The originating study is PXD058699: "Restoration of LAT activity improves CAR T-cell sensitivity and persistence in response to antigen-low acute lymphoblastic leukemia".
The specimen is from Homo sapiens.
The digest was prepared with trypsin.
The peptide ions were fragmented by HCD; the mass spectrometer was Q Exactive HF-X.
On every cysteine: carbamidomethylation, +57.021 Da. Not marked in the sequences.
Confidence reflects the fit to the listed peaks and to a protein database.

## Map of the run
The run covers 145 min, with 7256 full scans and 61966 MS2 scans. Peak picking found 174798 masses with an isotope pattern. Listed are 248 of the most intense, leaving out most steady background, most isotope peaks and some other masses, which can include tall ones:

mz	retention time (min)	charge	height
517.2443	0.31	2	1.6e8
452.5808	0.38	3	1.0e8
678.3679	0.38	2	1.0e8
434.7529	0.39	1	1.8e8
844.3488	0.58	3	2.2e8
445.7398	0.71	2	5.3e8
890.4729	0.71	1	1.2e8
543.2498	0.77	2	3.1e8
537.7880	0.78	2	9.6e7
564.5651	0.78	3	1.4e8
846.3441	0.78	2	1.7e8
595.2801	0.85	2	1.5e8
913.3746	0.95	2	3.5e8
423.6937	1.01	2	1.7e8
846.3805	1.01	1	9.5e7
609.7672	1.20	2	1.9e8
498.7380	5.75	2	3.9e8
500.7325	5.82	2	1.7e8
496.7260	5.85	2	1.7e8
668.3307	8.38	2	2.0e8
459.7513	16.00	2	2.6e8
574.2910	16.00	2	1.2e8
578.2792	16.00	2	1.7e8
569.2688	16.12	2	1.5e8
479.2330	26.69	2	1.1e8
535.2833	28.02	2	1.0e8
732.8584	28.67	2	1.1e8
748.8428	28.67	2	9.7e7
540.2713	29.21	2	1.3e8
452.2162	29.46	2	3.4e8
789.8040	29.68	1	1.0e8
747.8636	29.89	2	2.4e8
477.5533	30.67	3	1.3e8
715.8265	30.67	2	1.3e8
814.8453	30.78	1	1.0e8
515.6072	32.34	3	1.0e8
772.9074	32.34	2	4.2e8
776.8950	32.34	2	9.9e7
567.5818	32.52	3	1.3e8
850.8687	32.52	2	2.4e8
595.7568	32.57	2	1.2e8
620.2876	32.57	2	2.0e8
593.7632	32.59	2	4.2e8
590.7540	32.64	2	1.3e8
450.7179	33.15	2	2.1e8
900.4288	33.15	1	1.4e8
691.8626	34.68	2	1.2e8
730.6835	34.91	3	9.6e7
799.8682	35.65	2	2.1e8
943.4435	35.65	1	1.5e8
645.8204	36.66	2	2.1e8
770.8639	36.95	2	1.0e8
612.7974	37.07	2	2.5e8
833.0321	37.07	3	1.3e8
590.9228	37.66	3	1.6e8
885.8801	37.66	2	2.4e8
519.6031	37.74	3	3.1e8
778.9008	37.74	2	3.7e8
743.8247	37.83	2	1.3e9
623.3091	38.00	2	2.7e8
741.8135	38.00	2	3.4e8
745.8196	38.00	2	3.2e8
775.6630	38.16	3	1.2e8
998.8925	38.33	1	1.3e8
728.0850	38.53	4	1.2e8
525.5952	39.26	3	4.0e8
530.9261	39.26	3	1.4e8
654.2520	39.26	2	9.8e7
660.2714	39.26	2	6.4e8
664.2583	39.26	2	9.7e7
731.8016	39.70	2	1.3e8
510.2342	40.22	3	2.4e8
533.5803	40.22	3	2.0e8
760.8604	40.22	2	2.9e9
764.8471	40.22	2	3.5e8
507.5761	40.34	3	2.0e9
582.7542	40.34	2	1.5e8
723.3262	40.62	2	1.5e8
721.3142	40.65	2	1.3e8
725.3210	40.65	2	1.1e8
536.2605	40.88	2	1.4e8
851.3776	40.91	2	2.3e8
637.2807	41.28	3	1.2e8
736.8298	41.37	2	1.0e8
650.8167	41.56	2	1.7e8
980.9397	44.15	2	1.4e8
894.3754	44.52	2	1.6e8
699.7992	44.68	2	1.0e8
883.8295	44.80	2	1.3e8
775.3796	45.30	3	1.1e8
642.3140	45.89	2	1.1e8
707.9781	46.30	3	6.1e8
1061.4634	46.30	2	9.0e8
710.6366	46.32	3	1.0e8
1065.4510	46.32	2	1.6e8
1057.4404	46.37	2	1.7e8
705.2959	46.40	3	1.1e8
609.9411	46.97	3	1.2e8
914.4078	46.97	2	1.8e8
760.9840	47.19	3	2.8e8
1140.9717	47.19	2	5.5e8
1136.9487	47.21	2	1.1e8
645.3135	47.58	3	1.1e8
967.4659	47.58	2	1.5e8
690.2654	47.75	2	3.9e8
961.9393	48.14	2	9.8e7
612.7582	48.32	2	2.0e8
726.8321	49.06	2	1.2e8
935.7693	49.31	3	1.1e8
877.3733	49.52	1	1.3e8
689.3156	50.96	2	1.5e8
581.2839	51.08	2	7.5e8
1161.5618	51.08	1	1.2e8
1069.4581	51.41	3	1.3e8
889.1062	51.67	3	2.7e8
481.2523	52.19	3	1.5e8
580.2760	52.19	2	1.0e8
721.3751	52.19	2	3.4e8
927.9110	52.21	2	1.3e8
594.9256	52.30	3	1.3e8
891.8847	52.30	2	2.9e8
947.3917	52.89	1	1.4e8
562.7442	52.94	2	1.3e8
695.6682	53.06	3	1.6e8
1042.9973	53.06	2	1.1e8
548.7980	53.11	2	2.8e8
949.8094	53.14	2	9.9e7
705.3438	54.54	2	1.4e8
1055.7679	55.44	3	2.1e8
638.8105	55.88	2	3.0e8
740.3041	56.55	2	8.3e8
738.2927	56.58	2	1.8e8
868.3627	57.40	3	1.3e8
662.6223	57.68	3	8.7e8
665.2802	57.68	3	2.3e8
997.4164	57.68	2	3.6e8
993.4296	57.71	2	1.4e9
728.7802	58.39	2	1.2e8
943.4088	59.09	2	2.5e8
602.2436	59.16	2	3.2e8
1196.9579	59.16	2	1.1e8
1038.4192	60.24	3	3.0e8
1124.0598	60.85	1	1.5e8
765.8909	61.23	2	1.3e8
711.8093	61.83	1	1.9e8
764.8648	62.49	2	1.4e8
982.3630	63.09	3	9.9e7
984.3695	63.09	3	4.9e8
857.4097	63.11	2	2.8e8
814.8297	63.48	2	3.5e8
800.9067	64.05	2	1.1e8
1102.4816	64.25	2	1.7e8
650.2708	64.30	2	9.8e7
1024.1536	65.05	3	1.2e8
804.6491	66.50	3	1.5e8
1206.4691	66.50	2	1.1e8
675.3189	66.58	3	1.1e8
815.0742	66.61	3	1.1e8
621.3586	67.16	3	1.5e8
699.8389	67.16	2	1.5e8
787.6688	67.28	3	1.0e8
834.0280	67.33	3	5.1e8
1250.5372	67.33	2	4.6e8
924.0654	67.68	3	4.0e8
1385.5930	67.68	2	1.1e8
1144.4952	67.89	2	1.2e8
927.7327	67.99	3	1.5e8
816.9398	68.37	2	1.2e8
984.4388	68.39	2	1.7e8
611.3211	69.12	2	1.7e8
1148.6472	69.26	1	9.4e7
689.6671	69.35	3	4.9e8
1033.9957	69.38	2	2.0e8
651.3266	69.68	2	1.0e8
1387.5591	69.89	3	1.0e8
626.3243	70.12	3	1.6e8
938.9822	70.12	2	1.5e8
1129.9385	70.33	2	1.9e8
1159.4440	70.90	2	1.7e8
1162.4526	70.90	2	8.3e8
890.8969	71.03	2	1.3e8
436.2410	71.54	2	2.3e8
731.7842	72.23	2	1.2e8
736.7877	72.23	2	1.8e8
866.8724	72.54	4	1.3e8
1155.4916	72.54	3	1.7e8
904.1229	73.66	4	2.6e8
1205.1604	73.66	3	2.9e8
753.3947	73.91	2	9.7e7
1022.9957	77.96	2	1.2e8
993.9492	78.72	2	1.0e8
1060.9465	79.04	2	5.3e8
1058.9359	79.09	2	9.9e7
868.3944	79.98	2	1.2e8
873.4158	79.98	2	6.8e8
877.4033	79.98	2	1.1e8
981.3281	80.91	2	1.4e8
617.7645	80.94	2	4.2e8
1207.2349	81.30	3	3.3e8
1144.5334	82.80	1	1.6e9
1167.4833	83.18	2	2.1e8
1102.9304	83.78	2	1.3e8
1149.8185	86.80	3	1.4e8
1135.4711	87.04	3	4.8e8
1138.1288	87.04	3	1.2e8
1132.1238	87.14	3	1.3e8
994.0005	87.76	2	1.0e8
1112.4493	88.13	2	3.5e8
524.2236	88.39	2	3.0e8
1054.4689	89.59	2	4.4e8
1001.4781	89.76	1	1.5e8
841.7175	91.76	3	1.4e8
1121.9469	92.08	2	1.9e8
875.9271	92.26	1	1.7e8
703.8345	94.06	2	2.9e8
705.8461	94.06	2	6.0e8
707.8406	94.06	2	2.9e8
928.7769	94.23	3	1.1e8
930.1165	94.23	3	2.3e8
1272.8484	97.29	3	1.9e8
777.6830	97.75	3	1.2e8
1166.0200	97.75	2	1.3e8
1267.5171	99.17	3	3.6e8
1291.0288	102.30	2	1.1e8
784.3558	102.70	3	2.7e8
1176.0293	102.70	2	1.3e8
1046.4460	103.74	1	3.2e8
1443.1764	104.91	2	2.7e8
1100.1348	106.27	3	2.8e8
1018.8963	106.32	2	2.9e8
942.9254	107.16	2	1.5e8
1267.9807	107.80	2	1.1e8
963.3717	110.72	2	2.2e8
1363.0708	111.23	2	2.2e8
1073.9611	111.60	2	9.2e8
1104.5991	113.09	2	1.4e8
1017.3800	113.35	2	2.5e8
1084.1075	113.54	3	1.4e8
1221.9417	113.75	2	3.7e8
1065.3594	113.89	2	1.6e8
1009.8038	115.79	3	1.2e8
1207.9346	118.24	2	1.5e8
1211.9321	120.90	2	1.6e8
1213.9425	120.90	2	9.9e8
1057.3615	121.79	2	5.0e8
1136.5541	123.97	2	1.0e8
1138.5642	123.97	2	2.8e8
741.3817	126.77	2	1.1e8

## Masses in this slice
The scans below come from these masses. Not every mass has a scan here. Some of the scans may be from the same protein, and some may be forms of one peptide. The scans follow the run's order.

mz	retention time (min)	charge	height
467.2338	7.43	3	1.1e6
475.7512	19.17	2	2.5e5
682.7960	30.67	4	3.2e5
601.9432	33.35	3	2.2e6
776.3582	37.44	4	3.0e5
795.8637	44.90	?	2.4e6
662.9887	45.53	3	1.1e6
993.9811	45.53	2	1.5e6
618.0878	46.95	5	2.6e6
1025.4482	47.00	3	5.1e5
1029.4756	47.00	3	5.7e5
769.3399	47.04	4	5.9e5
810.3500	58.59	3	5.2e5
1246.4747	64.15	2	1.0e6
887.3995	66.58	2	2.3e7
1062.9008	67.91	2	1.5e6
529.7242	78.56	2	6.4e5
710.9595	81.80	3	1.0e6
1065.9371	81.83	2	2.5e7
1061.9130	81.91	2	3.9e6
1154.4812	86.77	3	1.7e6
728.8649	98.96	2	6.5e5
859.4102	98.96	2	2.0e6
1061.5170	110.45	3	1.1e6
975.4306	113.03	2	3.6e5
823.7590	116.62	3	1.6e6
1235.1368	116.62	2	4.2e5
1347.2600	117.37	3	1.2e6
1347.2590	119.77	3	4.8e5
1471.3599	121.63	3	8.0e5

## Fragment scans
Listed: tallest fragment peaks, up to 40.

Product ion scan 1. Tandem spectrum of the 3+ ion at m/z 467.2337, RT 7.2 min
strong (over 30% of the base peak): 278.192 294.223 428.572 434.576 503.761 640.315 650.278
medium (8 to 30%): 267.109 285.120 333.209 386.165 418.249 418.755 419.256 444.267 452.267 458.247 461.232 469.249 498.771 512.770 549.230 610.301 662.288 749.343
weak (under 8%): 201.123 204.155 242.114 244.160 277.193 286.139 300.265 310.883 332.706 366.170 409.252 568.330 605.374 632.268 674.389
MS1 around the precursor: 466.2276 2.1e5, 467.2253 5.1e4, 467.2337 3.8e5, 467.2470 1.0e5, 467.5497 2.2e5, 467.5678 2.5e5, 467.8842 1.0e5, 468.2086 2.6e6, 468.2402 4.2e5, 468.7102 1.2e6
Ranked matches: unassigned

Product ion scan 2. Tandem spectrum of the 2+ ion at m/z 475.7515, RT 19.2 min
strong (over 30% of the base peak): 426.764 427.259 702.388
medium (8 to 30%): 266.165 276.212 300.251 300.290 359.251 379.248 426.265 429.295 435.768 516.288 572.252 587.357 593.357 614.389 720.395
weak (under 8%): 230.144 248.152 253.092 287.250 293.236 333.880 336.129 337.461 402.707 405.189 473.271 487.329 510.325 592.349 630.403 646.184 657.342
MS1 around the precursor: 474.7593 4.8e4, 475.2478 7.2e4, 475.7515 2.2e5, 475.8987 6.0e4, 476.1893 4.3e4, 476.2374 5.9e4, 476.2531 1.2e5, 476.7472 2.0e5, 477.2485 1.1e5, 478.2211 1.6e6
Ranked matches:
  R(+6)LT(ph)DLDK(+4) - 0.99
Source protein: Protein SON (SON, P18583)
Fragment matches: 426.764 (prec-H3PO4(2+)) | 702.388 (b6-H3PO4) | 266.165 (y2) | 379.248 (y3) | 587.357 (b5-H3PO4) | 276.212 (b2) | 359.251 (b3-H3PO4) | 572.252 (b4) | 248.152 (y2-H2O)

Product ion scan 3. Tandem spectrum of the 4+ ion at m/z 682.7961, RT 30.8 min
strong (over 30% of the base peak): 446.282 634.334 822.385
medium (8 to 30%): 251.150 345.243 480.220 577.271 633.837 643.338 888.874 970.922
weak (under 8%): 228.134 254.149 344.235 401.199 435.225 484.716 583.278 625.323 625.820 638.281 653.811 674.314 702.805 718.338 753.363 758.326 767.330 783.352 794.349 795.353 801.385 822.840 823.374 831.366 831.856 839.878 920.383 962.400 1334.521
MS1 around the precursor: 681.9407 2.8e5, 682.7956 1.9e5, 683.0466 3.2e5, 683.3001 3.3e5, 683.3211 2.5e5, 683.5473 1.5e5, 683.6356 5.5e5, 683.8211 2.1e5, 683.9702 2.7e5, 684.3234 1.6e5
Ranked matches:
  LHDNPLTDENK(+4)EHEADTANM(ox)S(ph)DK(+4) - 0.55
  LHDNPLTDENK(+4)EHEADT(ph)ANM(ox)SDK(+4) - 0.20
Source protein: N-alpha-acetyltransferase 15, NatA auxiliary subunit (NAA15, Q9BXJ9), if the peptide is right
Fragment matches, taking the likeliest candidate: 480.220 (b4) | 251.150 (b2) | 970.922 (y17-H3PO4(2+)) | 577.271 (b5) | 920.383 (y16-H3PO4(2+)) | 583.278 (b15(3+))

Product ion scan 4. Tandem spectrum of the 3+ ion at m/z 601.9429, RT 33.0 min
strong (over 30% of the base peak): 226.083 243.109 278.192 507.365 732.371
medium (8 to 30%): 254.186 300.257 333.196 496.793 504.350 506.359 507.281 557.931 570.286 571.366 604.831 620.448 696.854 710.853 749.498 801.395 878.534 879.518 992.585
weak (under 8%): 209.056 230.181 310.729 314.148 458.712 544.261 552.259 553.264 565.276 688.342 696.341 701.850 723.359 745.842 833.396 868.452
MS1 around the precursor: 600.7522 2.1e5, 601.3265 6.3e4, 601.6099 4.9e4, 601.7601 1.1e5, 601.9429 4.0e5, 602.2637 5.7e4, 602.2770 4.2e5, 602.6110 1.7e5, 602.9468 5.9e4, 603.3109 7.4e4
Ranked matches: no reliable match

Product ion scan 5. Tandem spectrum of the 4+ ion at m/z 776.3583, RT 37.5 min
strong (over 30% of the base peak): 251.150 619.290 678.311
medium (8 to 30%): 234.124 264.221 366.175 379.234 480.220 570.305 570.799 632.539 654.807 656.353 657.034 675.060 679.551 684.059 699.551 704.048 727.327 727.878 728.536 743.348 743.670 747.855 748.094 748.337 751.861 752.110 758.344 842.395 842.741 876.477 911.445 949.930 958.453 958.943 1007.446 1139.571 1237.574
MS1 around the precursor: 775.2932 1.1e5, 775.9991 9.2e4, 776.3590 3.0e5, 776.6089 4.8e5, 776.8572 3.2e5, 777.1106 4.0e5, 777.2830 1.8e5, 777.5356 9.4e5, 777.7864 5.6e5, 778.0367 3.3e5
Ranked matches:
  LHDNPLTDENK(+4)EHEADTANM(ox)S(ph)DK(+4)ELK(+4) - 0.35
  LHDNPLTDENK(+4)EHEADT(ph)ANM(ox)SDK(+4)ELK(+4) - 0.10
  LHDNPLT(ph)DENK(+4)EHEADTANM(ox)SDK(+4)ELK(+4) - 0.10
Source protein: N-alpha-acetyltransferase 15, NatA auxiliary subunit (NAA15, Q9BXJ9), if the peptide is right
Fragment matches, taking the likeliest candidate: 251.150 (b2) | 678.311 (y11(2+)) | 751.861 (prec-H3PO4(4+)) | 264.221 (y2) | 752.110 (prec-H3PO4(4+) M+1) | 480.220 (b4) | 366.175 (b3)

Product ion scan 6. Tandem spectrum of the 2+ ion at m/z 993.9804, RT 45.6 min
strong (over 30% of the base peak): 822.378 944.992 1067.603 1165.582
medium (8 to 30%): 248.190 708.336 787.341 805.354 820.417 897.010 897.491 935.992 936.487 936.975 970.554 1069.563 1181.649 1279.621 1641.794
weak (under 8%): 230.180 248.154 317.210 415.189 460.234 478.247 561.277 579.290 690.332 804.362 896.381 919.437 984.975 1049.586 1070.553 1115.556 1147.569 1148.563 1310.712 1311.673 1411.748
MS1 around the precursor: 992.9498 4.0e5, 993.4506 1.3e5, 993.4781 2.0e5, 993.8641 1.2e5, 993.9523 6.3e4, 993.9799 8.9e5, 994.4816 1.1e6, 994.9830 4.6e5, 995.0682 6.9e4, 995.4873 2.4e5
Ranked matches:
  K(+4)DTETENPPVENTLS(ph)PK(+4) - 0.99
Source protein: Trimethylguanosine synthase (TGS1, Q96RS0)
Fragment matches: 944.992 (prec-H3PO4(2+)) | 1067.603 (y10-H3PO4) | 1165.582 (y10) | 822.378 (b7) | 248.190 (y2) | 805.354 (b7-NH3) | 708.336 (b6) | 1181.649 (y11-H3PO4) | 1641.794 (b15-H3PO4) | 970.554 (y9-H3PO4) | 1279.621 (y11) | 984.975 (prec-H2O(2+)) | 804.362 (b7-H2O) | 690.332 (b6-H2O) | 478.247 (b4) | 919.437 (b8) | 1411.748 (y13-H3PO4) | 1310.712 (y12-H3PO4) | 561.277 (b5-H2O) | 1148.563 (y10-NH3) | 415.189 (y3) | 1147.569 (y10-H2O) | 248.154 (b2) | 1115.556 (b10) | 230.180 (y2-H2O) | 317.210 (y3-H3PO4) | 579.290 (b5) | 460.234 (b4-H2O)

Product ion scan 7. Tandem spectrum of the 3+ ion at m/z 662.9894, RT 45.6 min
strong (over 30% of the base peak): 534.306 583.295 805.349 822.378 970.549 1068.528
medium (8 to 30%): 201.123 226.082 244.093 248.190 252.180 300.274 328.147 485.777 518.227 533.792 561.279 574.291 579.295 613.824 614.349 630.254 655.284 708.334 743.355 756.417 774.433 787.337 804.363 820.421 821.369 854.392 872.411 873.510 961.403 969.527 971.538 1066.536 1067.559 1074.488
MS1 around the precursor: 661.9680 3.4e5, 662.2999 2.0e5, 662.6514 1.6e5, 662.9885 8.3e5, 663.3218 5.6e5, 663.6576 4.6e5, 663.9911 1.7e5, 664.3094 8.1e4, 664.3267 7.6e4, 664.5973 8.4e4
Same neutral mass as scan 6, at another charge and at about the same time. Shared peaks include that scan's b5, b6, b7 and y2.
Ranked matches:
  K(+4)DTETENPPVENTLS(ph)PK(+4) - 0.90
  K(+4)DTETENPPVENT(ph)LSPK(+4) - 0.10
Source protein: Trimethylguanosine synthase (TGS1, Q96RS0)
Fragment matches, taking the likeliest candidate: 822.378 (b7) | 534.306 (y10-H3PO4(2+)) | 970.549 (y9-H3PO4) | 1068.528 (y9) | 583.295 (y10(2+)) | 805.349 (b7-NH3) | 708.334 (b6) | 248.190 (y2) | 804.363 (b7-H2O) | 774.433 (y7-H3PO4) | 854.392 (y7-H2O) | 873.510 (y8-H3PO4) | 743.355 (y6) | 485.777 (y9-H3PO4(2+)) | 574.291 (y10-H2O(2+)) | 579.295 (b5) | 561.279 (b5-H2O) | 226.082 (int(EN-H2O)) | 872.411 (y7) | 244.093 (int(EN))

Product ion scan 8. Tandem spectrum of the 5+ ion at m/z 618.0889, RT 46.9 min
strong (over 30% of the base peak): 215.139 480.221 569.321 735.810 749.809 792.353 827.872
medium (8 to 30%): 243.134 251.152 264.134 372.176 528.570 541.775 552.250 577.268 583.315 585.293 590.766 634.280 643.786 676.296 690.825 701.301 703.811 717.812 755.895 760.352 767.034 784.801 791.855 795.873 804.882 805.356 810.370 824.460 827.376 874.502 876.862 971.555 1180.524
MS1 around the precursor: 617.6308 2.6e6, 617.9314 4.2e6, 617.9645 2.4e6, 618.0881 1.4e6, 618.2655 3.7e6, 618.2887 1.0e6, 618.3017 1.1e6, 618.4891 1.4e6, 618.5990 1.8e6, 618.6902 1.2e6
Ranked matches: no confident match

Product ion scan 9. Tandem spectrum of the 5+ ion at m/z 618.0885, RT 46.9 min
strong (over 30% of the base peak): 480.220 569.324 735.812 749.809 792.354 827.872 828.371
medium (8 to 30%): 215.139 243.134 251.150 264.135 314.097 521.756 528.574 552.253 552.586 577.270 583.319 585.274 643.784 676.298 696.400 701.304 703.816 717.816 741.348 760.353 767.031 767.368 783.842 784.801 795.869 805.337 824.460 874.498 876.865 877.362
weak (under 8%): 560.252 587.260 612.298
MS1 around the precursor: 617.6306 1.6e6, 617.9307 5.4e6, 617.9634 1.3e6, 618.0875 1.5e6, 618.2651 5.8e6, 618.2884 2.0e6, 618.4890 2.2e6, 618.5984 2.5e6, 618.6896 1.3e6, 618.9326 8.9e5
Ranked matches: unassigned

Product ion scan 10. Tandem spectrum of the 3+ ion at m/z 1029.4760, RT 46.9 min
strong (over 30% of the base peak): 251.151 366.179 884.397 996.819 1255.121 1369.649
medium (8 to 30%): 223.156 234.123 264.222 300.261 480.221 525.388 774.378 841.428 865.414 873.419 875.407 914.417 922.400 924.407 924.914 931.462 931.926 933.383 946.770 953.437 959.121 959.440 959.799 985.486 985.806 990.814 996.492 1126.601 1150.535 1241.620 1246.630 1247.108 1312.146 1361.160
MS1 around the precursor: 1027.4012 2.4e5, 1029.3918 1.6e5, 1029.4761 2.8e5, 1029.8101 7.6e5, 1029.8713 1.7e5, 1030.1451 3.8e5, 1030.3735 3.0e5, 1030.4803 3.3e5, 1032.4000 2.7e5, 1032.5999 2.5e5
Ranked matches:
  LHDNPLTDENK(+4)EHEADTANMS(ph)DK(+4)ELK(+4) - 0.70
  LHDNPLTDENK(+4)EHEADT(ph)ANMSDK(+4)ELK(+4) - 0.20
Source protein: N-alpha-acetyltransferase 15, NatA auxiliary subunit (NAA15, Q9BXJ9)
Fragment matches, taking the likeliest candidate: 996.819 (prec-H3PO4(3+)) | 251.151 (b2) | 1369.649 (y24-H3PO4(2+)) | 1255.121 (y22-H3PO4(2+)) | 366.179 (b3) | 480.221 (b4) | 1312.146 (y23-H3PO4(2+)) | 865.414 (b15-H2O(2+)) | 931.926 (b16(2+)) | 525.388 (y4) | 223.156 (a2) | 1241.620 (y11-H3PO4) | 1126.601 (y10-H3PO4) | 774.378 (b13(2+)) | 264.222 (y2)

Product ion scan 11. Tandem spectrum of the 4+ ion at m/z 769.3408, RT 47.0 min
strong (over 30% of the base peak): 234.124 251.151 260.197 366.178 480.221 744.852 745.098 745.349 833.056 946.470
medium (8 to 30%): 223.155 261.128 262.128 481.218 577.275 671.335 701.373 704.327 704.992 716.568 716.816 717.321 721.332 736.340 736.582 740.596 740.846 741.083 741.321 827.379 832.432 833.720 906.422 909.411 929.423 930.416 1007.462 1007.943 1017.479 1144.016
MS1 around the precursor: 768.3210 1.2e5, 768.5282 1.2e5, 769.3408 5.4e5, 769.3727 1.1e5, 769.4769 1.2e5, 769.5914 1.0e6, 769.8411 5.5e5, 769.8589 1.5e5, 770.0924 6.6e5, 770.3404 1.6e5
Ranked matches:
  LHDNPLTDENKEHEADTANMS(ph)DKELK - 0.90
Source protein: N-alpha-acetyltransferase 15, NatA auxiliary subunit (NAA15, Q9BXJ9)
Fragment matches: 251.151 (b2) | 480.221 (b4) | 745.098 (prec-H3PO4(4+) M+1) | 745.349 (prec-H3PO4(4+) M+2) | 260.197 (y2) | 744.852 (prec-H3PO4(4+)) | 946.470 (y8-H3PO4) | 366.178 (b3) | 832.432 (y7-H3PO4) | 223.155 (a2) | 1144.016 (y20-H3PO4(2+)) | 577.275 (b5)

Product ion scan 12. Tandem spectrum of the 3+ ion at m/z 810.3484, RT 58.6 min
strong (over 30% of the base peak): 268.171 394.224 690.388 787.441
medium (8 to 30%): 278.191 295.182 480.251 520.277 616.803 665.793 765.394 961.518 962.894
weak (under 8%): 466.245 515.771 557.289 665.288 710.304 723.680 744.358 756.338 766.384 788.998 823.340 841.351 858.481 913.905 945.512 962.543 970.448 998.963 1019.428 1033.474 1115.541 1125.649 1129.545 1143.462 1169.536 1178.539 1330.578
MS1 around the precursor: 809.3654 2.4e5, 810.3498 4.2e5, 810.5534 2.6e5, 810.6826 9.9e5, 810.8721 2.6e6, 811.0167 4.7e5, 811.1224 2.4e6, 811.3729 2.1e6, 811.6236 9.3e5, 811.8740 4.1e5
Ranked matches:
  EMEHNTVCAAGTS(ph)PVGEIGEEK(+4) - 0.85
Source protein: Protein SON (SON, P18583)
Fragment matches: 765.394 (y7) | 961.518 (y9) | 515.771 (y10-H3PO4(2+)) | 841.351 (b7) | 466.245 (y4) | 1143.462 (b10) | 823.340 (b7-H2O)

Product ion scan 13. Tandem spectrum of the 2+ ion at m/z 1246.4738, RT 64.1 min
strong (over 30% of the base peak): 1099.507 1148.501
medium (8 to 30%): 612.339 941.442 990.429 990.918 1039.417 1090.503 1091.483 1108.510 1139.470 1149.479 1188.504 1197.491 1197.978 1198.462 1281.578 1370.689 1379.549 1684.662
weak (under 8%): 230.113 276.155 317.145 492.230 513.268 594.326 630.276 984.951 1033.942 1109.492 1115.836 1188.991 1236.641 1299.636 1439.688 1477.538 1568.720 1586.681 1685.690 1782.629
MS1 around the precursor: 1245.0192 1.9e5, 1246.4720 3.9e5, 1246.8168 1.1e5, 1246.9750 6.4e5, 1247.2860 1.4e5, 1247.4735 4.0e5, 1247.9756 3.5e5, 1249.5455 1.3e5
Ranked matches:
  SAASPVVSSMPERAS(ph)ES(ph)S(ph)SEEK - 0.75
  SAASPVVSSMPERAS(ph)ESS(ph)S(ph)EEK - 0.05
  SAASPVVSSMPERAS(ph)ES(ph)SS(ph)EEK - 0.05
Source protein: Protein SON (SON, P18583)
Fragment matches, taking the likeliest candidate: 1197.491 (prec-H3PO4(2+)) | 1039.417 (y18-H3PO4(2+)) | 612.339 (b7) | 1299.636 (b13) | 513.268 (b6) | 230.113 (b3) | 317.145 (b4) | 1782.629 (y15-H3PO4) | 1439.688 (b15-H3PO4) | 276.155 (y2) | 492.230 (y4) | 594.326 (b7-H2O)

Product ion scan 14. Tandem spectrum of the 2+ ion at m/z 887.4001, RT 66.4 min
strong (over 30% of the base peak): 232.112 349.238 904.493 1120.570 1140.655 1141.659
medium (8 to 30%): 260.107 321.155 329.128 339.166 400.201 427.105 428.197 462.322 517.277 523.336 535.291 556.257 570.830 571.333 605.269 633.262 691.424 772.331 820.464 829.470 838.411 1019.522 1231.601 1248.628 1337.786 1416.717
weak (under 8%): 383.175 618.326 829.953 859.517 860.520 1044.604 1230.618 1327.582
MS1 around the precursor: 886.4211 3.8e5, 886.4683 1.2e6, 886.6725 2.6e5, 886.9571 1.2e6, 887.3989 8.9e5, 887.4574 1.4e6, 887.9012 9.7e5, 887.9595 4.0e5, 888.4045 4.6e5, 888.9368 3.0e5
Ranked matches:
  CVS(ph)VQTDPTDEIPTK(+4) - 0.99
Source protein: Protein SON (SON, P18583)
Fragment matches: 349.238 (y3) | 904.493 (y8) | 232.112 (a2) | 1120.570 (y10) | 329.128 (b3-H3PO4) | 428.197 (b4-H3PO4) | 1231.601 (y11-NH3) | 556.257 (b5-H3PO4) | 1248.628 (y11) | 260.107 (b2) | 838.411 (prec-H3PO4(2+)) | 1019.522 (y9) | 772.331 (b7-H3PO4) | 1416.717 (y13-H3PO4) | 462.322 (y4) | 427.105 (b3) | 1230.618 (y11-H2O) | 1327.582 (b12-H3PO4)

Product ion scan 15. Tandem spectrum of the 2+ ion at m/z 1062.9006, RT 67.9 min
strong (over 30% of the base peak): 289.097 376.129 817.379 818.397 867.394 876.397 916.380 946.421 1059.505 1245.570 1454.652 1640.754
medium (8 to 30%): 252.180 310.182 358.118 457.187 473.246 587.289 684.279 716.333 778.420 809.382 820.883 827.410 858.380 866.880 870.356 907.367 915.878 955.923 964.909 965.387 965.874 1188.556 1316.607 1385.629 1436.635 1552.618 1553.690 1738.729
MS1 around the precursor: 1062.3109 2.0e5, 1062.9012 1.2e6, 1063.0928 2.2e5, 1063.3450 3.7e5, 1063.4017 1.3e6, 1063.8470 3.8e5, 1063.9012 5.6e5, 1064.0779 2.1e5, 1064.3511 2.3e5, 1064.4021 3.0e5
Ranked matches:
  CQSVS(ph)S(ph)AGELETENYER(+6) - 0.98
Source protein: Trimethylguanosine synthase (TGS1, Q96RS0)
Fragment matches: 1245.570 (y10) | 817.379 (y6) | 1059.505 (y8) | 289.097 (b2) | 946.421 (y7) | 376.129 (b3) | 457.187 (b4-H2O) | 358.118 (b3-H2O) | 587.289 (y4) | 716.333 (y5) | 1316.607 (y11) | 310.182 (y2) | 1188.556 (y9) | 1385.629 (y12-H3PO4) | 1552.618 (y13-H3PO4) | 1738.729 (y15-H3PO4) | 473.246 (y3)

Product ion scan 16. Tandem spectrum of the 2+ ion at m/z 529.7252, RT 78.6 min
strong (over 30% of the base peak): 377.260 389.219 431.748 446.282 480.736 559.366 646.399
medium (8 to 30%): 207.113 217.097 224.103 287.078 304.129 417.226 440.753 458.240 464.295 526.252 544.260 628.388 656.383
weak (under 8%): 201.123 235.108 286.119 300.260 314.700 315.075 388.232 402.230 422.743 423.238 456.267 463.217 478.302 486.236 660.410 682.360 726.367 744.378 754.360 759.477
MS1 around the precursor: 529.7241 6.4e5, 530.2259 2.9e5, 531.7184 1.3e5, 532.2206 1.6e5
Ranked matches:
  S(ph)FSIS(ph)PVR(+6) - 0.45
Source protein: Protein SON (SON, P18583), if the peptide is right
Fragment matches: 446.282 (y4-H3PO4) | 377.260 (y3) | 480.736 (prec-H3PO4(2+)) | 559.366 (y5-H3PO4) | 646.399 (y6-H3PO4) | 207.113 (int(FS-CO)) | 304.129 (b3-H3PO4) | 544.260 (y4) | 287.078 (a2) | 217.097 (b2-H3PO4) | 526.252 (y4-H2O) | 744.378 (y6) | 235.108 (int(FS)) | 315.075 (b2) | 201.123 (int(SI)) | 726.367 (y6-H2O)

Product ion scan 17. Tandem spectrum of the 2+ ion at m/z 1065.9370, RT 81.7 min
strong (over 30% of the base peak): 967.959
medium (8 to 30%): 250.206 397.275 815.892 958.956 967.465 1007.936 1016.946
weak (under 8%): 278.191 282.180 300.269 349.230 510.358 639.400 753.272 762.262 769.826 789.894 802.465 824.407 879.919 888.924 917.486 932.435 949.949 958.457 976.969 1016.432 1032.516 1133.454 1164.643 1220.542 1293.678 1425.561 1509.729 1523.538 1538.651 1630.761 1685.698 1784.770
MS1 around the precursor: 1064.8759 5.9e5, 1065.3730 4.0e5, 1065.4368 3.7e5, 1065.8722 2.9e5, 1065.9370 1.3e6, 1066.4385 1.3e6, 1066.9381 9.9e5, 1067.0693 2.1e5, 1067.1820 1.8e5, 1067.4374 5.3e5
Ranked matches:
  ASES(ph)S(ph)SEEK(+4)DDYEIFVK(+4) - 0.35
  AS(ph)ESS(ph)SEEK(+4)DDYEIFVK(+4) - 0.35
  AS(ph)ESSS(ph)EEK(+4)DDYEIFVK(+4) - 0.10
  ASES(ph)SS(ph)EEK(+4)DDYEIFVK(+4) - 0.10
Source protein: Protein SON (SON, P18583)
Fragment matches, taking the likeliest candidate: 1016.946 (prec-H3PO4(2+)) | 397.275 (y3) | 250.206 (y2) | 510.358 (y4) | 1164.643 (y9) | 1032.516 (y8) | 802.465 (y6) | 762.262 (b13-H3PO4(2+)) | 1523.538 (b13-H3PO4) | 1293.678 (y10) | 917.486 (y7) | 789.894 (y13-H3PO4(2+)) | 639.400 (y5)

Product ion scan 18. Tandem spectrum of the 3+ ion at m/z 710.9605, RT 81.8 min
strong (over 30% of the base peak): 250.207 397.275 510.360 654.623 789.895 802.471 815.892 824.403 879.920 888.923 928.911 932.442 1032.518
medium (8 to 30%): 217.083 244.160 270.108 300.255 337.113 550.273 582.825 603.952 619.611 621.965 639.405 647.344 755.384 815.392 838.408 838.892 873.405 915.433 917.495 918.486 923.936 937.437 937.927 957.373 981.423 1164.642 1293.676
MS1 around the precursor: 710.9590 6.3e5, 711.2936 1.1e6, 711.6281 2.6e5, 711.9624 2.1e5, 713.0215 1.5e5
Ranked matches:
  ASES(ph)S(ph)SEEK(+4)DDYEIFVK(+4) - 0.55
  AS(ph)ESS(ph)SEEK(+4)DDYEIFVK(+4) - 0.30
  ASES(ph)SS(ph)EEK(+4)DDYEIFVK(+4) - 0.10
Source protein: Protein SON (SON, P18583)
Fragment matches, taking the likeliest candidate: 1032.518 (y8) | 397.275 (y3) | 510.360 (y4) | 250.207 (y2) | 802.471 (y6) | 789.895 (y13-H3PO4(2+)) | 639.405 (y5) | 917.495 (y7) | 217.083 (int(SE)) | 270.108 (b3-H2O) | 582.825 (y9(2+)) | 873.405 (y14-H3PO4(2+)) | 981.423 (y16-H3PO4(2+)) | 755.384 (y12(2+)) | 1164.642 (y9) | 937.927 (y15-H3PO4(2+)) | 838.892 (y13(2+)) | 647.344 (y10(2+)) | 1293.676 (y10)

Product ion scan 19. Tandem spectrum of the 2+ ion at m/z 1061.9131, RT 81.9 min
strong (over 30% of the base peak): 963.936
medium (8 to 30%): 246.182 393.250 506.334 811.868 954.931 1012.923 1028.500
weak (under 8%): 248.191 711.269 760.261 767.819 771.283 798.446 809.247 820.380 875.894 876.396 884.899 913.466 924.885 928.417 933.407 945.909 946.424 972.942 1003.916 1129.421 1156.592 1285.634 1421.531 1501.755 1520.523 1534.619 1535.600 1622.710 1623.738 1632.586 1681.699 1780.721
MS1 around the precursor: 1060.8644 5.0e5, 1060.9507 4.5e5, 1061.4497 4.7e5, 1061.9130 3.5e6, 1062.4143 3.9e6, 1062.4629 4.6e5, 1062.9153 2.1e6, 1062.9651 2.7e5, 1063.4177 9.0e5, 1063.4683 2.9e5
Ranked matches:
  ASES(ph)S(ph)SEEKDDYEIFVK - 0.20
  AS(ph)ESS(ph)SEEKDDYEIFVK - 0.20
  AS(ph)ESSS(ph)EEKDDYEIFVK - 0.20
  AS(ph)ES(ph)SSEEKDDYEIFVK - 0.15
Source protein: Protein SON (SON, P18583), if the peptide is right
Fragment matches, taking the likeliest candidate: 1012.923 (prec-H3PO4(2+)) | 393.250 (y3) | 246.182 (y2) | 506.334 (y4) | 1028.500 (y8) | 1156.592 (y9) | 798.446 (y6) | 1285.634 (y10) | 913.466 (y7) | 760.261 (b13-H3PO4(2+)) | 809.247 (b13(2+)) | 1632.586 (b14-H3PO4)

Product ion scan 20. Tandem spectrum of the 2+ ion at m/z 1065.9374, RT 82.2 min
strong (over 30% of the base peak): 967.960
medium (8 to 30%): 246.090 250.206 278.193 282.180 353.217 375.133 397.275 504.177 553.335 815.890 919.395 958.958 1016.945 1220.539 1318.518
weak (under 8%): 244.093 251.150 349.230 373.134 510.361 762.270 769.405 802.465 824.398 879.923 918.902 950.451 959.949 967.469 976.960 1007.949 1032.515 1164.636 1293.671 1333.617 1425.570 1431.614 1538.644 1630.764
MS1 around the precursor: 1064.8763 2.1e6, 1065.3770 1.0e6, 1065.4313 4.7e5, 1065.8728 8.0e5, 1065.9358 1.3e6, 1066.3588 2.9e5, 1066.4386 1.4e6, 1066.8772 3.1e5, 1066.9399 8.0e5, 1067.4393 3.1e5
Ranked matches:
  ASES(ph)S(ph)SEEK(+4)DDYEIFVK(+4) - 0.20
  AS(ph)ESSS(ph)EEK(+4)DDYEIFVK(+4) - 0.15
  AS(ph)ESS(ph)SEEK(+4)DDYEIFVK(+4) - 0.15
  ASES(ph)SS(ph)EEK(+4)DDYEIFVK(+4) - 0.15
Source protein: Protein SON (SON, P18583), if the peptide is right
Fragment matches, taking the likeliest candidate: 1016.945 (prec-H3PO4(2+)) | 397.275 (y3) | 250.206 (y2) | 1032.515 (y8) | 510.361 (y4) | 1293.671 (y10) | 1164.636 (y9) | 802.465 (y6) | 762.270 (b13-H3PO4(2+))

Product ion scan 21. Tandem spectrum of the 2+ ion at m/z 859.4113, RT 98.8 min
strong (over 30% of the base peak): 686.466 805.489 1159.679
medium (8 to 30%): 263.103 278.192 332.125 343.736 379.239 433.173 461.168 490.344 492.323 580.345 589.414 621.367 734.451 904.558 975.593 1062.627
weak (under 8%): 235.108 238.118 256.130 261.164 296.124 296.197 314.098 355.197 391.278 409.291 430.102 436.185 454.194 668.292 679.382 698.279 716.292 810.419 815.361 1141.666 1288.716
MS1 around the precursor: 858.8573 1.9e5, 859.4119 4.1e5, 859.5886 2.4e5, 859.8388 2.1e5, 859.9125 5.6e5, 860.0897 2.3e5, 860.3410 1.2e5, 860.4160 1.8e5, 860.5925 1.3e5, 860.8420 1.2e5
Ranked matches:
  FDS(ph)EPSAVALELPTR(+6) - 0.98
Source protein: Protein SON (SON, P18583)
Fragment matches: 1159.679 (y11) | 805.489 (y7) | 904.558 (y8) | 379.239 (y3) | 734.451 (y6) | 461.168 (b4-H3PO4) | 492.323 (y4) | 332.125 (b3-H3PO4) | 1062.627 (y10) | 621.367 (y5) | 263.103 (b2) | 975.593 (y9) | 580.345 (y11(2+)) | 815.361 (b8-H3PO4) | 716.292 (b7-H3PO4) | 679.382 (y13-H3PO4(2+)) | 430.102 (b3) | 256.130 (int(PSA)) | 1288.716 (y12) | 235.108 (a2) | 355.197 (int(PSAV)) | 238.118 (int(PSA-H2O)) | 810.419 (prec-H3PO4(2+)) | 1141.666 (y11-H2O)

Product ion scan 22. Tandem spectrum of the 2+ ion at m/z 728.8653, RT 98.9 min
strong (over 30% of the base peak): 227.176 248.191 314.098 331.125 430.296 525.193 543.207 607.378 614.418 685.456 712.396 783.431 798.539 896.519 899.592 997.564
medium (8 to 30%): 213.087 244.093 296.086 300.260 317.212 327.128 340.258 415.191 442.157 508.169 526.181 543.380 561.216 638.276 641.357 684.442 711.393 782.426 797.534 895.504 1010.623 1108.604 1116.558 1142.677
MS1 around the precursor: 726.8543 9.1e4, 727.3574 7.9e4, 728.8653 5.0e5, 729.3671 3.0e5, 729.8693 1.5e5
Ranked matches:
  ESDQTLAALLS(ph)PK(+4) - 0.99
Source protein: Protein SON (SON, P18583)
Fragment matches: 685.456 (y7-H3PO4) | 783.431 (y7) | 798.539 (y8-H3PO4) | 899.592 (y9-H3PO4) | 896.519 (y8) | 997.564 (y9) | 712.396 (y6) | 614.418 (y6-H3PO4) | 227.176 (int(LL)) | 430.296 (y4-H3PO4) | 543.207 (b5-H2O) | 331.125 (int(SDQ)) | 248.191 (y2) | 314.098 (b3-H2O) | 244.093 (int(DQ)) | 415.191 (y3) | 543.380 (y5-H3PO4) | 641.357 (y5) | 317.212 (y3-H3PO4) | 442.157 (b4-H2O) | 1142.677 (y11-H3PO4) | 1108.604 (y10-NH3) | 561.216 (b5)

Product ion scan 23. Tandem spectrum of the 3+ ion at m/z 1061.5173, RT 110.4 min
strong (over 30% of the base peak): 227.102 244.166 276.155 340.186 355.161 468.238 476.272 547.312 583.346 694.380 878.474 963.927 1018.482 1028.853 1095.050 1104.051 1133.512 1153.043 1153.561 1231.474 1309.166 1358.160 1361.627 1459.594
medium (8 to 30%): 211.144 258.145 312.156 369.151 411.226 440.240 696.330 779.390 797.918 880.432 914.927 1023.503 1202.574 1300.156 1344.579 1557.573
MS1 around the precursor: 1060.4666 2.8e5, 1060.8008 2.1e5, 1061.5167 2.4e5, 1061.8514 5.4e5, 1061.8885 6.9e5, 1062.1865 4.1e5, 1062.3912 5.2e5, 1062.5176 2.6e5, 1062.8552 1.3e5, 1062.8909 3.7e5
Ranked matches:
  LPEQPVDVPSEIADS(ph)SMTRPQELPELPK - 0.40
  LPEQPVDVPSEIADSS(ph)MTRPQELPELPK - 0.35
  LPEQPVDVPSEIADSSMT(ph)RPQELPELPK - 0.15
Source protein: Protein SON (SON, P18583)
Fragment matches, taking the likeliest candidate: 355.161 (int(PEQ)) | 244.166 (y2) | 468.238 (b4) | 1309.166 (y24-H3PO4(2+)) | 1104.051 (y20-H3PO4(2+)) | 227.102 (int(PE)) | 1153.043 (y20(2+)) | 340.186 (b3) | 583.346 (y5) | 1028.853 (prec-H3PO4(3+)) | 1358.160 (y24(2+)) | 878.474 (b8) | 779.390 (b7) | 1300.156 (b24-H3PO4(2+)) | 211.144 (b2) | 411.226 (int(PVDV)) | 797.918 (y14-H3PO4(2+)) | 312.156 (int(PVD)) | 1202.574 (y21(2+))

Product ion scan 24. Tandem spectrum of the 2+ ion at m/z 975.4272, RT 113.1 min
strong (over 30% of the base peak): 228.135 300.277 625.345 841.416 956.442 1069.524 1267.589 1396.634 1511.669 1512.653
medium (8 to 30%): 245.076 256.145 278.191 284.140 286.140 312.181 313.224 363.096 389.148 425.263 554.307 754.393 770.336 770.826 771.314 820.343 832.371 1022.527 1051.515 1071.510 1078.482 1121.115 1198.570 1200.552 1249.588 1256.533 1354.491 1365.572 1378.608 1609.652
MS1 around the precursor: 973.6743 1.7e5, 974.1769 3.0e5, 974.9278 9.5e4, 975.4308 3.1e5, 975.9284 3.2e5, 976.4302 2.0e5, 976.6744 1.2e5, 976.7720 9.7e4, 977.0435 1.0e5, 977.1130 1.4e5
Ranked matches:
  GIGLDES(ph)ELDSEAELMR(+6) - 0.99
Source protein: Trimethylguanosine synthase (TGS1, Q96RS0)
Fragment matches: 956.442 (y8) | 1511.669 (y13-H3PO4) | 841.416 (y7) | 1069.524 (y9) | 228.135 (b3) | 1396.634 (y12-H3PO4) | 1267.589 (y11-H3PO4) | 625.345 (y5) | 425.263 (y3) | 1365.572 (y11) | 1198.570 (y10) | 754.393 (y6) | 554.307 (y4) | 312.181 (y2) | 1609.652 (y13) | 286.140 (int(GLD)) | 1051.515 (y9-H2O) | 245.076 (int(DE))

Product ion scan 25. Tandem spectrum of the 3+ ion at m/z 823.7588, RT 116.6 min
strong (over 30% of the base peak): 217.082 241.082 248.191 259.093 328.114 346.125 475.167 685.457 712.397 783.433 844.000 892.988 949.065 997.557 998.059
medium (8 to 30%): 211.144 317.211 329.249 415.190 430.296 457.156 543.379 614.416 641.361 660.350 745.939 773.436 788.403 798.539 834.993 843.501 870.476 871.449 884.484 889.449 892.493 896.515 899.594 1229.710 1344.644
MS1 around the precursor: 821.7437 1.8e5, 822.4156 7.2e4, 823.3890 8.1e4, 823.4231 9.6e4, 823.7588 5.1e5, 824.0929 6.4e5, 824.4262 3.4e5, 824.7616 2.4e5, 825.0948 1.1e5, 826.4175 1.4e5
Against scan 22, the neutral mass is about 1012.54 Da heavier. Shared peaks include that scan's y2, y3, y5, y6, y7, y8 and y9.
Ranked matches:
  DTEEPLPVK(+4)ESDQTLAALLS(ph)PK(+4) - 0.99
Source protein: Protein SON (SON, P18583)
Fragment matches: 328.114 (b3-H2O) | 844.000 (y16-H3PO4(2+)) | 892.988 (y16(2+)) | 783.433 (y7) | 949.065 (y18-H3PO4(2+)) | 685.457 (y7-H3PO4) | 998.059 (y18(2+)) | 259.093 (int(EE)) | 346.125 (b3) | 217.082 (b2) | 997.557 (y9) | 712.397 (y6) | 248.191 (y2) | 475.167 (b4) | 241.082 (int(EE-H2O)) | 614.416 (y6-H3PO4) | 211.144 (int(PL)) | 415.190 (y3) | 896.515 (y8) | 798.539 (y8-H3PO4) | 430.296 (y4-H3PO4) | 457.156 (b4-H2O) | 641.361 (y5) | 660.350 (int(PVK(+4)ESD)) | 899.594 (y9-H3PO4) | 329.249 (int(PVK(+4))) | 745.939 (y14-H3PO4(2+)) | 317.211 (y3-H3PO4) | 884.484 (y16-NH3(2+)) | 543.379 (y5-H3PO4) | 1344.644 (b12) | 1229.710 (y12-H3PO4)

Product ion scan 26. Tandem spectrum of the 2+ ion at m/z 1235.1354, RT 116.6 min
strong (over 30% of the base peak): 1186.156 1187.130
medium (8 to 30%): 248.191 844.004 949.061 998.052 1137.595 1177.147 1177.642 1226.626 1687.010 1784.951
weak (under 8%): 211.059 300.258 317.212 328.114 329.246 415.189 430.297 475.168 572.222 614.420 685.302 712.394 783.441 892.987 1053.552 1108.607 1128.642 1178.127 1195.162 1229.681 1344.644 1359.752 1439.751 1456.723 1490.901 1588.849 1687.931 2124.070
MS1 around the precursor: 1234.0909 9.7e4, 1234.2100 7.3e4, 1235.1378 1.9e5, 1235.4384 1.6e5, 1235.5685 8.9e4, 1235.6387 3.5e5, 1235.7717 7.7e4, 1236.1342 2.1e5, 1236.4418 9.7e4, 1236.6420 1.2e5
Same neutral mass as scan 25, at another charge and at about the same time. The peaks in common include scan 25's b4, b12, y2, y3, y6, y7, y16(2+) and y18(2+).
Ranked matches:
  DTEEPLPVK(+4)ESDQTLAALLS(ph)PK(+4) - 0.99
Source protein: Protein SON (SON, P18583)
Fragment matches: 1186.156 (prec-H3PO4(2+)) | 248.191 (y2) | 1687.010 (y16-H3PO4) | 844.004 (y16-H3PO4(2+)) | 949.061 (y18-H3PO4(2+)) | 998.052 (y18(2+)) | 1226.626 (prec-NH3(2+)) | 1784.951 (y16) | 2124.070 (b20-H3PO4) | 1344.644 (b12) | 892.987 (y16(2+)) | 430.297 (y4-H3PO4) | 1687.931 (y15) | 328.114 (b3-H2O) | 572.222 (b5) | 712.394 (y6) | 415.189 (y3) | 1588.849 (y14) | 685.302 (b6) | 317.212 (y3-H3PO4) | 1128.642 (y21-H3PO4(2+)) | 1456.723 (y13) | 614.420 (y6-H3PO4) | 475.168 (b4) | 1108.607 (y10-NH3) | 783.441 (y7)

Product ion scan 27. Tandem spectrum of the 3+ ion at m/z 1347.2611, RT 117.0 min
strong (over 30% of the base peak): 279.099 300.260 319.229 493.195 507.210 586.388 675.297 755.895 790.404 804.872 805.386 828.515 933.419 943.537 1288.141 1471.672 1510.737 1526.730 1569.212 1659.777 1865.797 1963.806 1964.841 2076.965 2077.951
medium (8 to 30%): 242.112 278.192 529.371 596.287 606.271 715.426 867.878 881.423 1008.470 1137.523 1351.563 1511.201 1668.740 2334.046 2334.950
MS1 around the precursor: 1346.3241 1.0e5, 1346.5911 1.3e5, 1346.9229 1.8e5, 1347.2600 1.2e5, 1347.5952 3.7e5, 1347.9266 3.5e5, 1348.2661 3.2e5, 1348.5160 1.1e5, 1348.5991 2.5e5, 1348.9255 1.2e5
Ranked matches:
  YDVDLSLTTQDTEHDMVISTS(ph)PSGGS(ph)EADIEGPLPAK(+4) - 0.25
  YDVDLSLTTQDTEHDMVISTS(ph)PS(ph)GGSEADIEGPLPAK(+4) - 0.20
  YDVDLSLTTQDTEHDMVIS(ph)TSPSGGS(ph)EADIEGPLPAK(+4) - 0.10
  YDVDLSLTTQDTEHDMVIST(ph)SPSGGS(ph)EADIEGPLPAK(+4) - 0.05
Source protein: Protein SON (SON, P18583), if the peptide is right
Fragment matches, taking the likeliest candidate: 319.229 (y3) | 586.388 (y6) | 279.099 (b2) | 2077.951 (b18 M+1) | 1963.806 (y19) | 493.195 (b4) | 755.895 (y16-H3PO4(2+)) | 804.872 (y16(2+)) | 943.537 (y9) | 828.515 (y8) | 2076.965 (b18) | 933.419 (y19-H3PO4(2+)) | 675.297 (b6-H2O) | 715.426 (y7) | 1668.740 (y32-H3PO4(2+)) | 529.371 (y5) | 2334.046 (b21-H3PO4) | 606.271 (b5) | 1008.470 (b9) | 242.112 (int(PSG))

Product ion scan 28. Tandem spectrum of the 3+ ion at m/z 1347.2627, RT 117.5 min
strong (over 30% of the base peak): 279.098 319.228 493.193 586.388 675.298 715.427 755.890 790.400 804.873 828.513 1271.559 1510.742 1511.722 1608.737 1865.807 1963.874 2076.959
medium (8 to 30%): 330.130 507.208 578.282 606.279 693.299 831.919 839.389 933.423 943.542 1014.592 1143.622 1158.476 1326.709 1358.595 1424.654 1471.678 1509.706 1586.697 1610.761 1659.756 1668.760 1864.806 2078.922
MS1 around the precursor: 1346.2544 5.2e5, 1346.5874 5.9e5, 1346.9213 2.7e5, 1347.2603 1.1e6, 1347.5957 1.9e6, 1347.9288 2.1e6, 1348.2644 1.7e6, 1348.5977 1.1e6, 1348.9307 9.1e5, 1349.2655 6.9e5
Ranked matches:
  YDVDLSLTTQDTEHDMVISTS(ph)PSGGS(ph)EADIEGPLPAK(+4) - 0.65
  YDVDLSLTTQDTEHDMVISTS(ph)PS(ph)GGSEADIEGPLPAK(+4) - 0.25
Source protein: Protein SON (SON, P18583)
Fragment matches, taking the likeliest candidate: 319.228 (y3) | 586.388 (y6) | 1510.742 (y16-H3PO4) | 2076.959 (b18) | 279.098 (b2) | 1963.874 (b17) | 493.193 (b4) | 828.513 (y8) | 1511.722 (y15) | 715.427 (y7) | 804.873 (y16(2+)) | 755.890 (y16-H3PO4(2+)) | 1608.737 (y16) | 1865.807 (b16 M+1) | 675.298 (b6-H2O) | 1271.559 (y24-NH3(2+)) | 1326.709 (y14-H3PO4) | 693.299 (b6) | 578.282 (a5) | 1424.654 (y14) | 1014.592 (y10) | 839.389 (y17-H3PO4(2+)) | 330.130 (int(DVD)) | 943.542 (y9) | 606.279 (b5) | 1668.760 (y32-H3PO4(2+)) | 1143.622 (y11) | 933.423 (y19-H3PO4(2+)) | 1864.806 (b16)

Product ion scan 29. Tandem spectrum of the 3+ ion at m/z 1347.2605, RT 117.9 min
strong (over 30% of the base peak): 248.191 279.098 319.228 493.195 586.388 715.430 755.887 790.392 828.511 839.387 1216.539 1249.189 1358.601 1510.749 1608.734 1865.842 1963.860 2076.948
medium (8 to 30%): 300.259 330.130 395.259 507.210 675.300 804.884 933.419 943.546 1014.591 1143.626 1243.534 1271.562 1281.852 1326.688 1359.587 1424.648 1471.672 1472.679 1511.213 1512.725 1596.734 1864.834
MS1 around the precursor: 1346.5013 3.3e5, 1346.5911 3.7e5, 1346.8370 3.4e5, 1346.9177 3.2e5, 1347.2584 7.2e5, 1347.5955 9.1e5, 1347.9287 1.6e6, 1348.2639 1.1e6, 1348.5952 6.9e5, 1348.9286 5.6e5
Ranked matches:
  YDVDLSLTTQDTEHDMVISTS(ph)PSGGS(ph)EADIEGPLPAK(+4) - 0.60
  YDVDLSLTTQDTEHDMVISTS(ph)PS(ph)GGSEADIEGPLPAK(+4) - 0.20
Source protein: Protein SON (SON, P18583)
Fragment matches, taking the likeliest candidate: 319.228 (y3) | 586.388 (y6) | 1510.749 (y16-H3PO4) | 1963.860 (b17) | 493.195 (b4) | 279.098 (b2) | 2076.948 (b18) | 715.430 (y7) | 755.887 (y16-H3PO4(2+)) | 828.511 (y8) | 1608.734 (y16) | 1865.842 (y19-H3PO4) | 839.387 (y17-H3PO4(2+)) | 1271.562 (y24-NH3(2+)) | 1326.688 (y14-H3PO4) | 804.884 (y16(2+)) | 1014.591 (y10) | 943.546 (y9) | 330.130 (int(DVD)) | 675.300 (b6-H2O) | 933.419 (y19-H3PO4(2+)) | 1143.626 (y11) | 1424.648 (y14)

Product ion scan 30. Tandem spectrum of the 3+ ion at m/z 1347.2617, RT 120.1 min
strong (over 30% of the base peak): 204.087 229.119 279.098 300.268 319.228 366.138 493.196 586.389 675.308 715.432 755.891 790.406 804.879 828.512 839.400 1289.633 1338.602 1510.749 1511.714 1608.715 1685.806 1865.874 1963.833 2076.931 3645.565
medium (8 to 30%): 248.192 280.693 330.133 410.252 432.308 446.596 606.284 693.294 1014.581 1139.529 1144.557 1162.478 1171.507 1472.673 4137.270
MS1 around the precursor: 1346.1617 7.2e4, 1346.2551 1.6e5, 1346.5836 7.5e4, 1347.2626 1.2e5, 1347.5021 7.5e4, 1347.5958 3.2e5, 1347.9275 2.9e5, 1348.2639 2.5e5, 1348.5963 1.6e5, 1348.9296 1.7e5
Ranked matches:
  YDVDLSLTTQDTEHDMVISTS(ph)PS(ph)GGSEADIEGPLPAK(+4) - 0.45
  YDVDLSLTTQDTEHDMVISTS(ph)PSGGS(ph)EADIEGPLPAK(+4) - 0.40
Source protein: Protein SON (SON, P18583), if the peptide is right
Fragment matches, taking the likeliest candidate: 319.228 (y3) | 2076.931 (b18) | 586.389 (y6) | 1510.749 (y16-H3PO4) | 493.196 (b4) | 279.098 (b2) | 755.891 (y16-H3PO4(2+)) | 804.879 (y16(2+)) | 839.400 (y17-H3PO4(2+)) | 828.512 (y8) | 1511.714 (y15) | 229.119 (int(DL)) | 1608.715 (y16) | 1865.874 (y19-H3PO4) | 715.432 (y7) | 1963.833 (b17) | 675.308 (b6-H2O) | 3645.565 (y34-NH3) | 1014.581 (y10) | 606.284 (b5) | 432.308 (y4) | 330.133 (int(DVD))

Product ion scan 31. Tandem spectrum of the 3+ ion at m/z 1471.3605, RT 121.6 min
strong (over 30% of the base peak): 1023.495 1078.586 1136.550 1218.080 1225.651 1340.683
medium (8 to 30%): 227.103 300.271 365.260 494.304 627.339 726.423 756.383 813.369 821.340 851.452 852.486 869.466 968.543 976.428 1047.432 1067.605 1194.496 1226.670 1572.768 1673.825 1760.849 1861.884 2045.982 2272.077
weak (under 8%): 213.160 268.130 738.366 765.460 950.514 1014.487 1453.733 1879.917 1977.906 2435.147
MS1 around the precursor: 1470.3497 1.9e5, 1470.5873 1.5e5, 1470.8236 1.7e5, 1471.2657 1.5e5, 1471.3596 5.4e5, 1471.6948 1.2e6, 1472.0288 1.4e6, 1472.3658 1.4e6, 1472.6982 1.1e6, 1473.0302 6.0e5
Ranked matches:
  VLEPSETLVVSSET(ph)PTEVYPEPSTSTTMDFPESSAIEALR(+6) - 0.55
  VLEPSETLVVSS(ph)ETPTEVYPEPSTSTTMDFPESSAIEALR(+6) - 0.25
  VLEPSETLVVS(ph)SETPTEVYPEPSTSTTMDFPESSAIEALR(+6) - 0.15
Source protein: Protein SON (SON, P18583)
Fragment matches, taking the likeliest candidate: 1078.586 (y10) | 1225.651 (y11) | 1136.550 (y21(2+)) | 1218.080 (y22(2+)) | 1023.495 (y19(2+)) | 1340.683 (y12) | 2272.077 (y21) | 968.543 (b9) | 2045.982 (y19) | 1572.768 (y14) | 1067.605 (b10) | 869.466 (b8) | 627.339 (int(PSETLV)) | 852.486 (y8) | 494.304 (y4) | 1760.849 (y16) | 1673.825 (y15) | 365.260 (y3) | 227.103 (int(EP)) | 851.452 (b8-H2O) | 756.383 (b7) | 1861.884 (y17) | 2435.147 (y22) | 950.514 (b9-H2O) | 1014.487 (y19-H2O(2+)) | 765.460 (y7) | 213.160 (b2) | 738.366 (b7-H2O) | 1453.733 (b14-H3PO4)

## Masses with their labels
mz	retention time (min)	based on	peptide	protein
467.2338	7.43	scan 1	unlabelled	-
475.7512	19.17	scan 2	R(+6)LT(ph)DLDK(+4)	SON
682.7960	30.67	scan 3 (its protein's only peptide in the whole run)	LHDNPLTDENK(+4)EHEADTANM(ox)S(ph)DK(+4) (uncertain)	NAA15, if the peptide is right (rests on one peptide)
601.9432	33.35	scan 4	unlabelled	-
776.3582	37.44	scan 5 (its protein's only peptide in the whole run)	LHDNPLTDENK(+4)EHEADTANM(ox)S(ph)DK(+4)ELK(+4) (only a guess)	NAA15, if the peptide is right (rests on one peptide)
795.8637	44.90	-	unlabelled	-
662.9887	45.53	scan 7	K(+4)DTETENPPVENTLS(ph)PK(+4) (site uncertain)	TGS1
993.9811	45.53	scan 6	K(+4)DTETENPPVENTLS(ph)PK(+4)	TGS1
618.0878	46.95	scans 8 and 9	unlabelled	-
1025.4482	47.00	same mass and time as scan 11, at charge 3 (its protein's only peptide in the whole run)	LHDNPLTDENKEHEADTANMS(ph)DKELK	NAA15 (rests on one peptide)
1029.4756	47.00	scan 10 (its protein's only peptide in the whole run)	LHDNPLTDENK(+4)EHEADTANMS(ph)DK(+4)ELK(+4) (site uncertain)	NAA15 (rests on one peptide)
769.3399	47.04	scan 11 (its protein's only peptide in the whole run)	LHDNPLTDENKEHEADTANMS(ph)DKELK	NAA15 (rests on one peptide)
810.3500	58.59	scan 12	EMEHNTVCAAGTS(ph)PVGEIGEEK(+4)	SON
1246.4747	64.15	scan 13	SAASPVVSSMPERAS(ph)ES(ph)S(ph)SEEK (site uncertain)	SON
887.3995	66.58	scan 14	CVS(ph)VQTDPTDEIPTK(+4)	SON
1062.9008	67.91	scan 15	CQSVS(ph)S(ph)AGELETENYER(+6)	TGS1
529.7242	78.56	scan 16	S(ph)FSIS(ph)PVR(+6) (only a guess)	SON, if the peptide is right
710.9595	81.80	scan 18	ASES(ph)S(ph)SEEK(+4)DDYEIFVK(+4) (site uncertain)	SON
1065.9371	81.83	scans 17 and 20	ASES(ph)S(ph)SEEK(+4)DDYEIFVK(+4) (site uncertain)	SON
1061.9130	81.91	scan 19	ASES(ph)S(ph)SEEKDDYEIFVK (only a guess)	SON, if the peptide is right
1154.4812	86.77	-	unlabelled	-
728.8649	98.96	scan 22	ESDQTLAALLS(ph)PK(+4)	SON
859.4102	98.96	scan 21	FDS(ph)EPSAVALELPTR(+6)	SON
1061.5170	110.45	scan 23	LPEQPVDVPSEIADS(ph)SMTRPQELPELPK (site uncertain)	SON
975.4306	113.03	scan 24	GIGLDES(ph)ELDSEAELMR(+6)	TGS1
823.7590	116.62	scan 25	DTEEPLPVK(+4)ESDQTLAALLS(ph)PK(+4)	SON
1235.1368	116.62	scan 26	DTEEPLPVK(+4)ESDQTLAALLS(ph)PK(+4)	SON
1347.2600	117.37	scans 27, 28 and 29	YDVDLSLTTQDTEHDMVISTS(ph)PSGGS(ph)EADIEGPLPAK(+4) (site uncertain)	SON
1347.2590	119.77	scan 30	YDVDLSLTTQDTEHDMVISTS(ph)PS(ph)GGSEADIEGPLPAK(+4) (only a guess)	SON, if the peptide is right
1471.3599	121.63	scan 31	VLEPSETLVVSSET(ph)PTEVYPEPSTSTTMDFPESSAIEALR(+6) (site uncertain)	SON

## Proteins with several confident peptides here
- Scans 2, 12, 13, 14, 17, 18, 21, 22, 23, 25, 26, 28, 29 and 31: 11 peptides of Protein SON (SON, P18583). These scans cover residues 92-106, 158-172, 299-366, 1544-1565, 1626-1662, 1678-1699, 1766-1795 and 2049-2055 of its 2426 residues. Scans 16, 19, 20, 27 and 30 may belong here too.
- Scans 6, 7, 15 and 24: 3 peptides of Trimethylguanosine synthase (TGS1, Q96RS0). These scans cover residues 79-95, 175-191 and 573-589 of its 853 residues.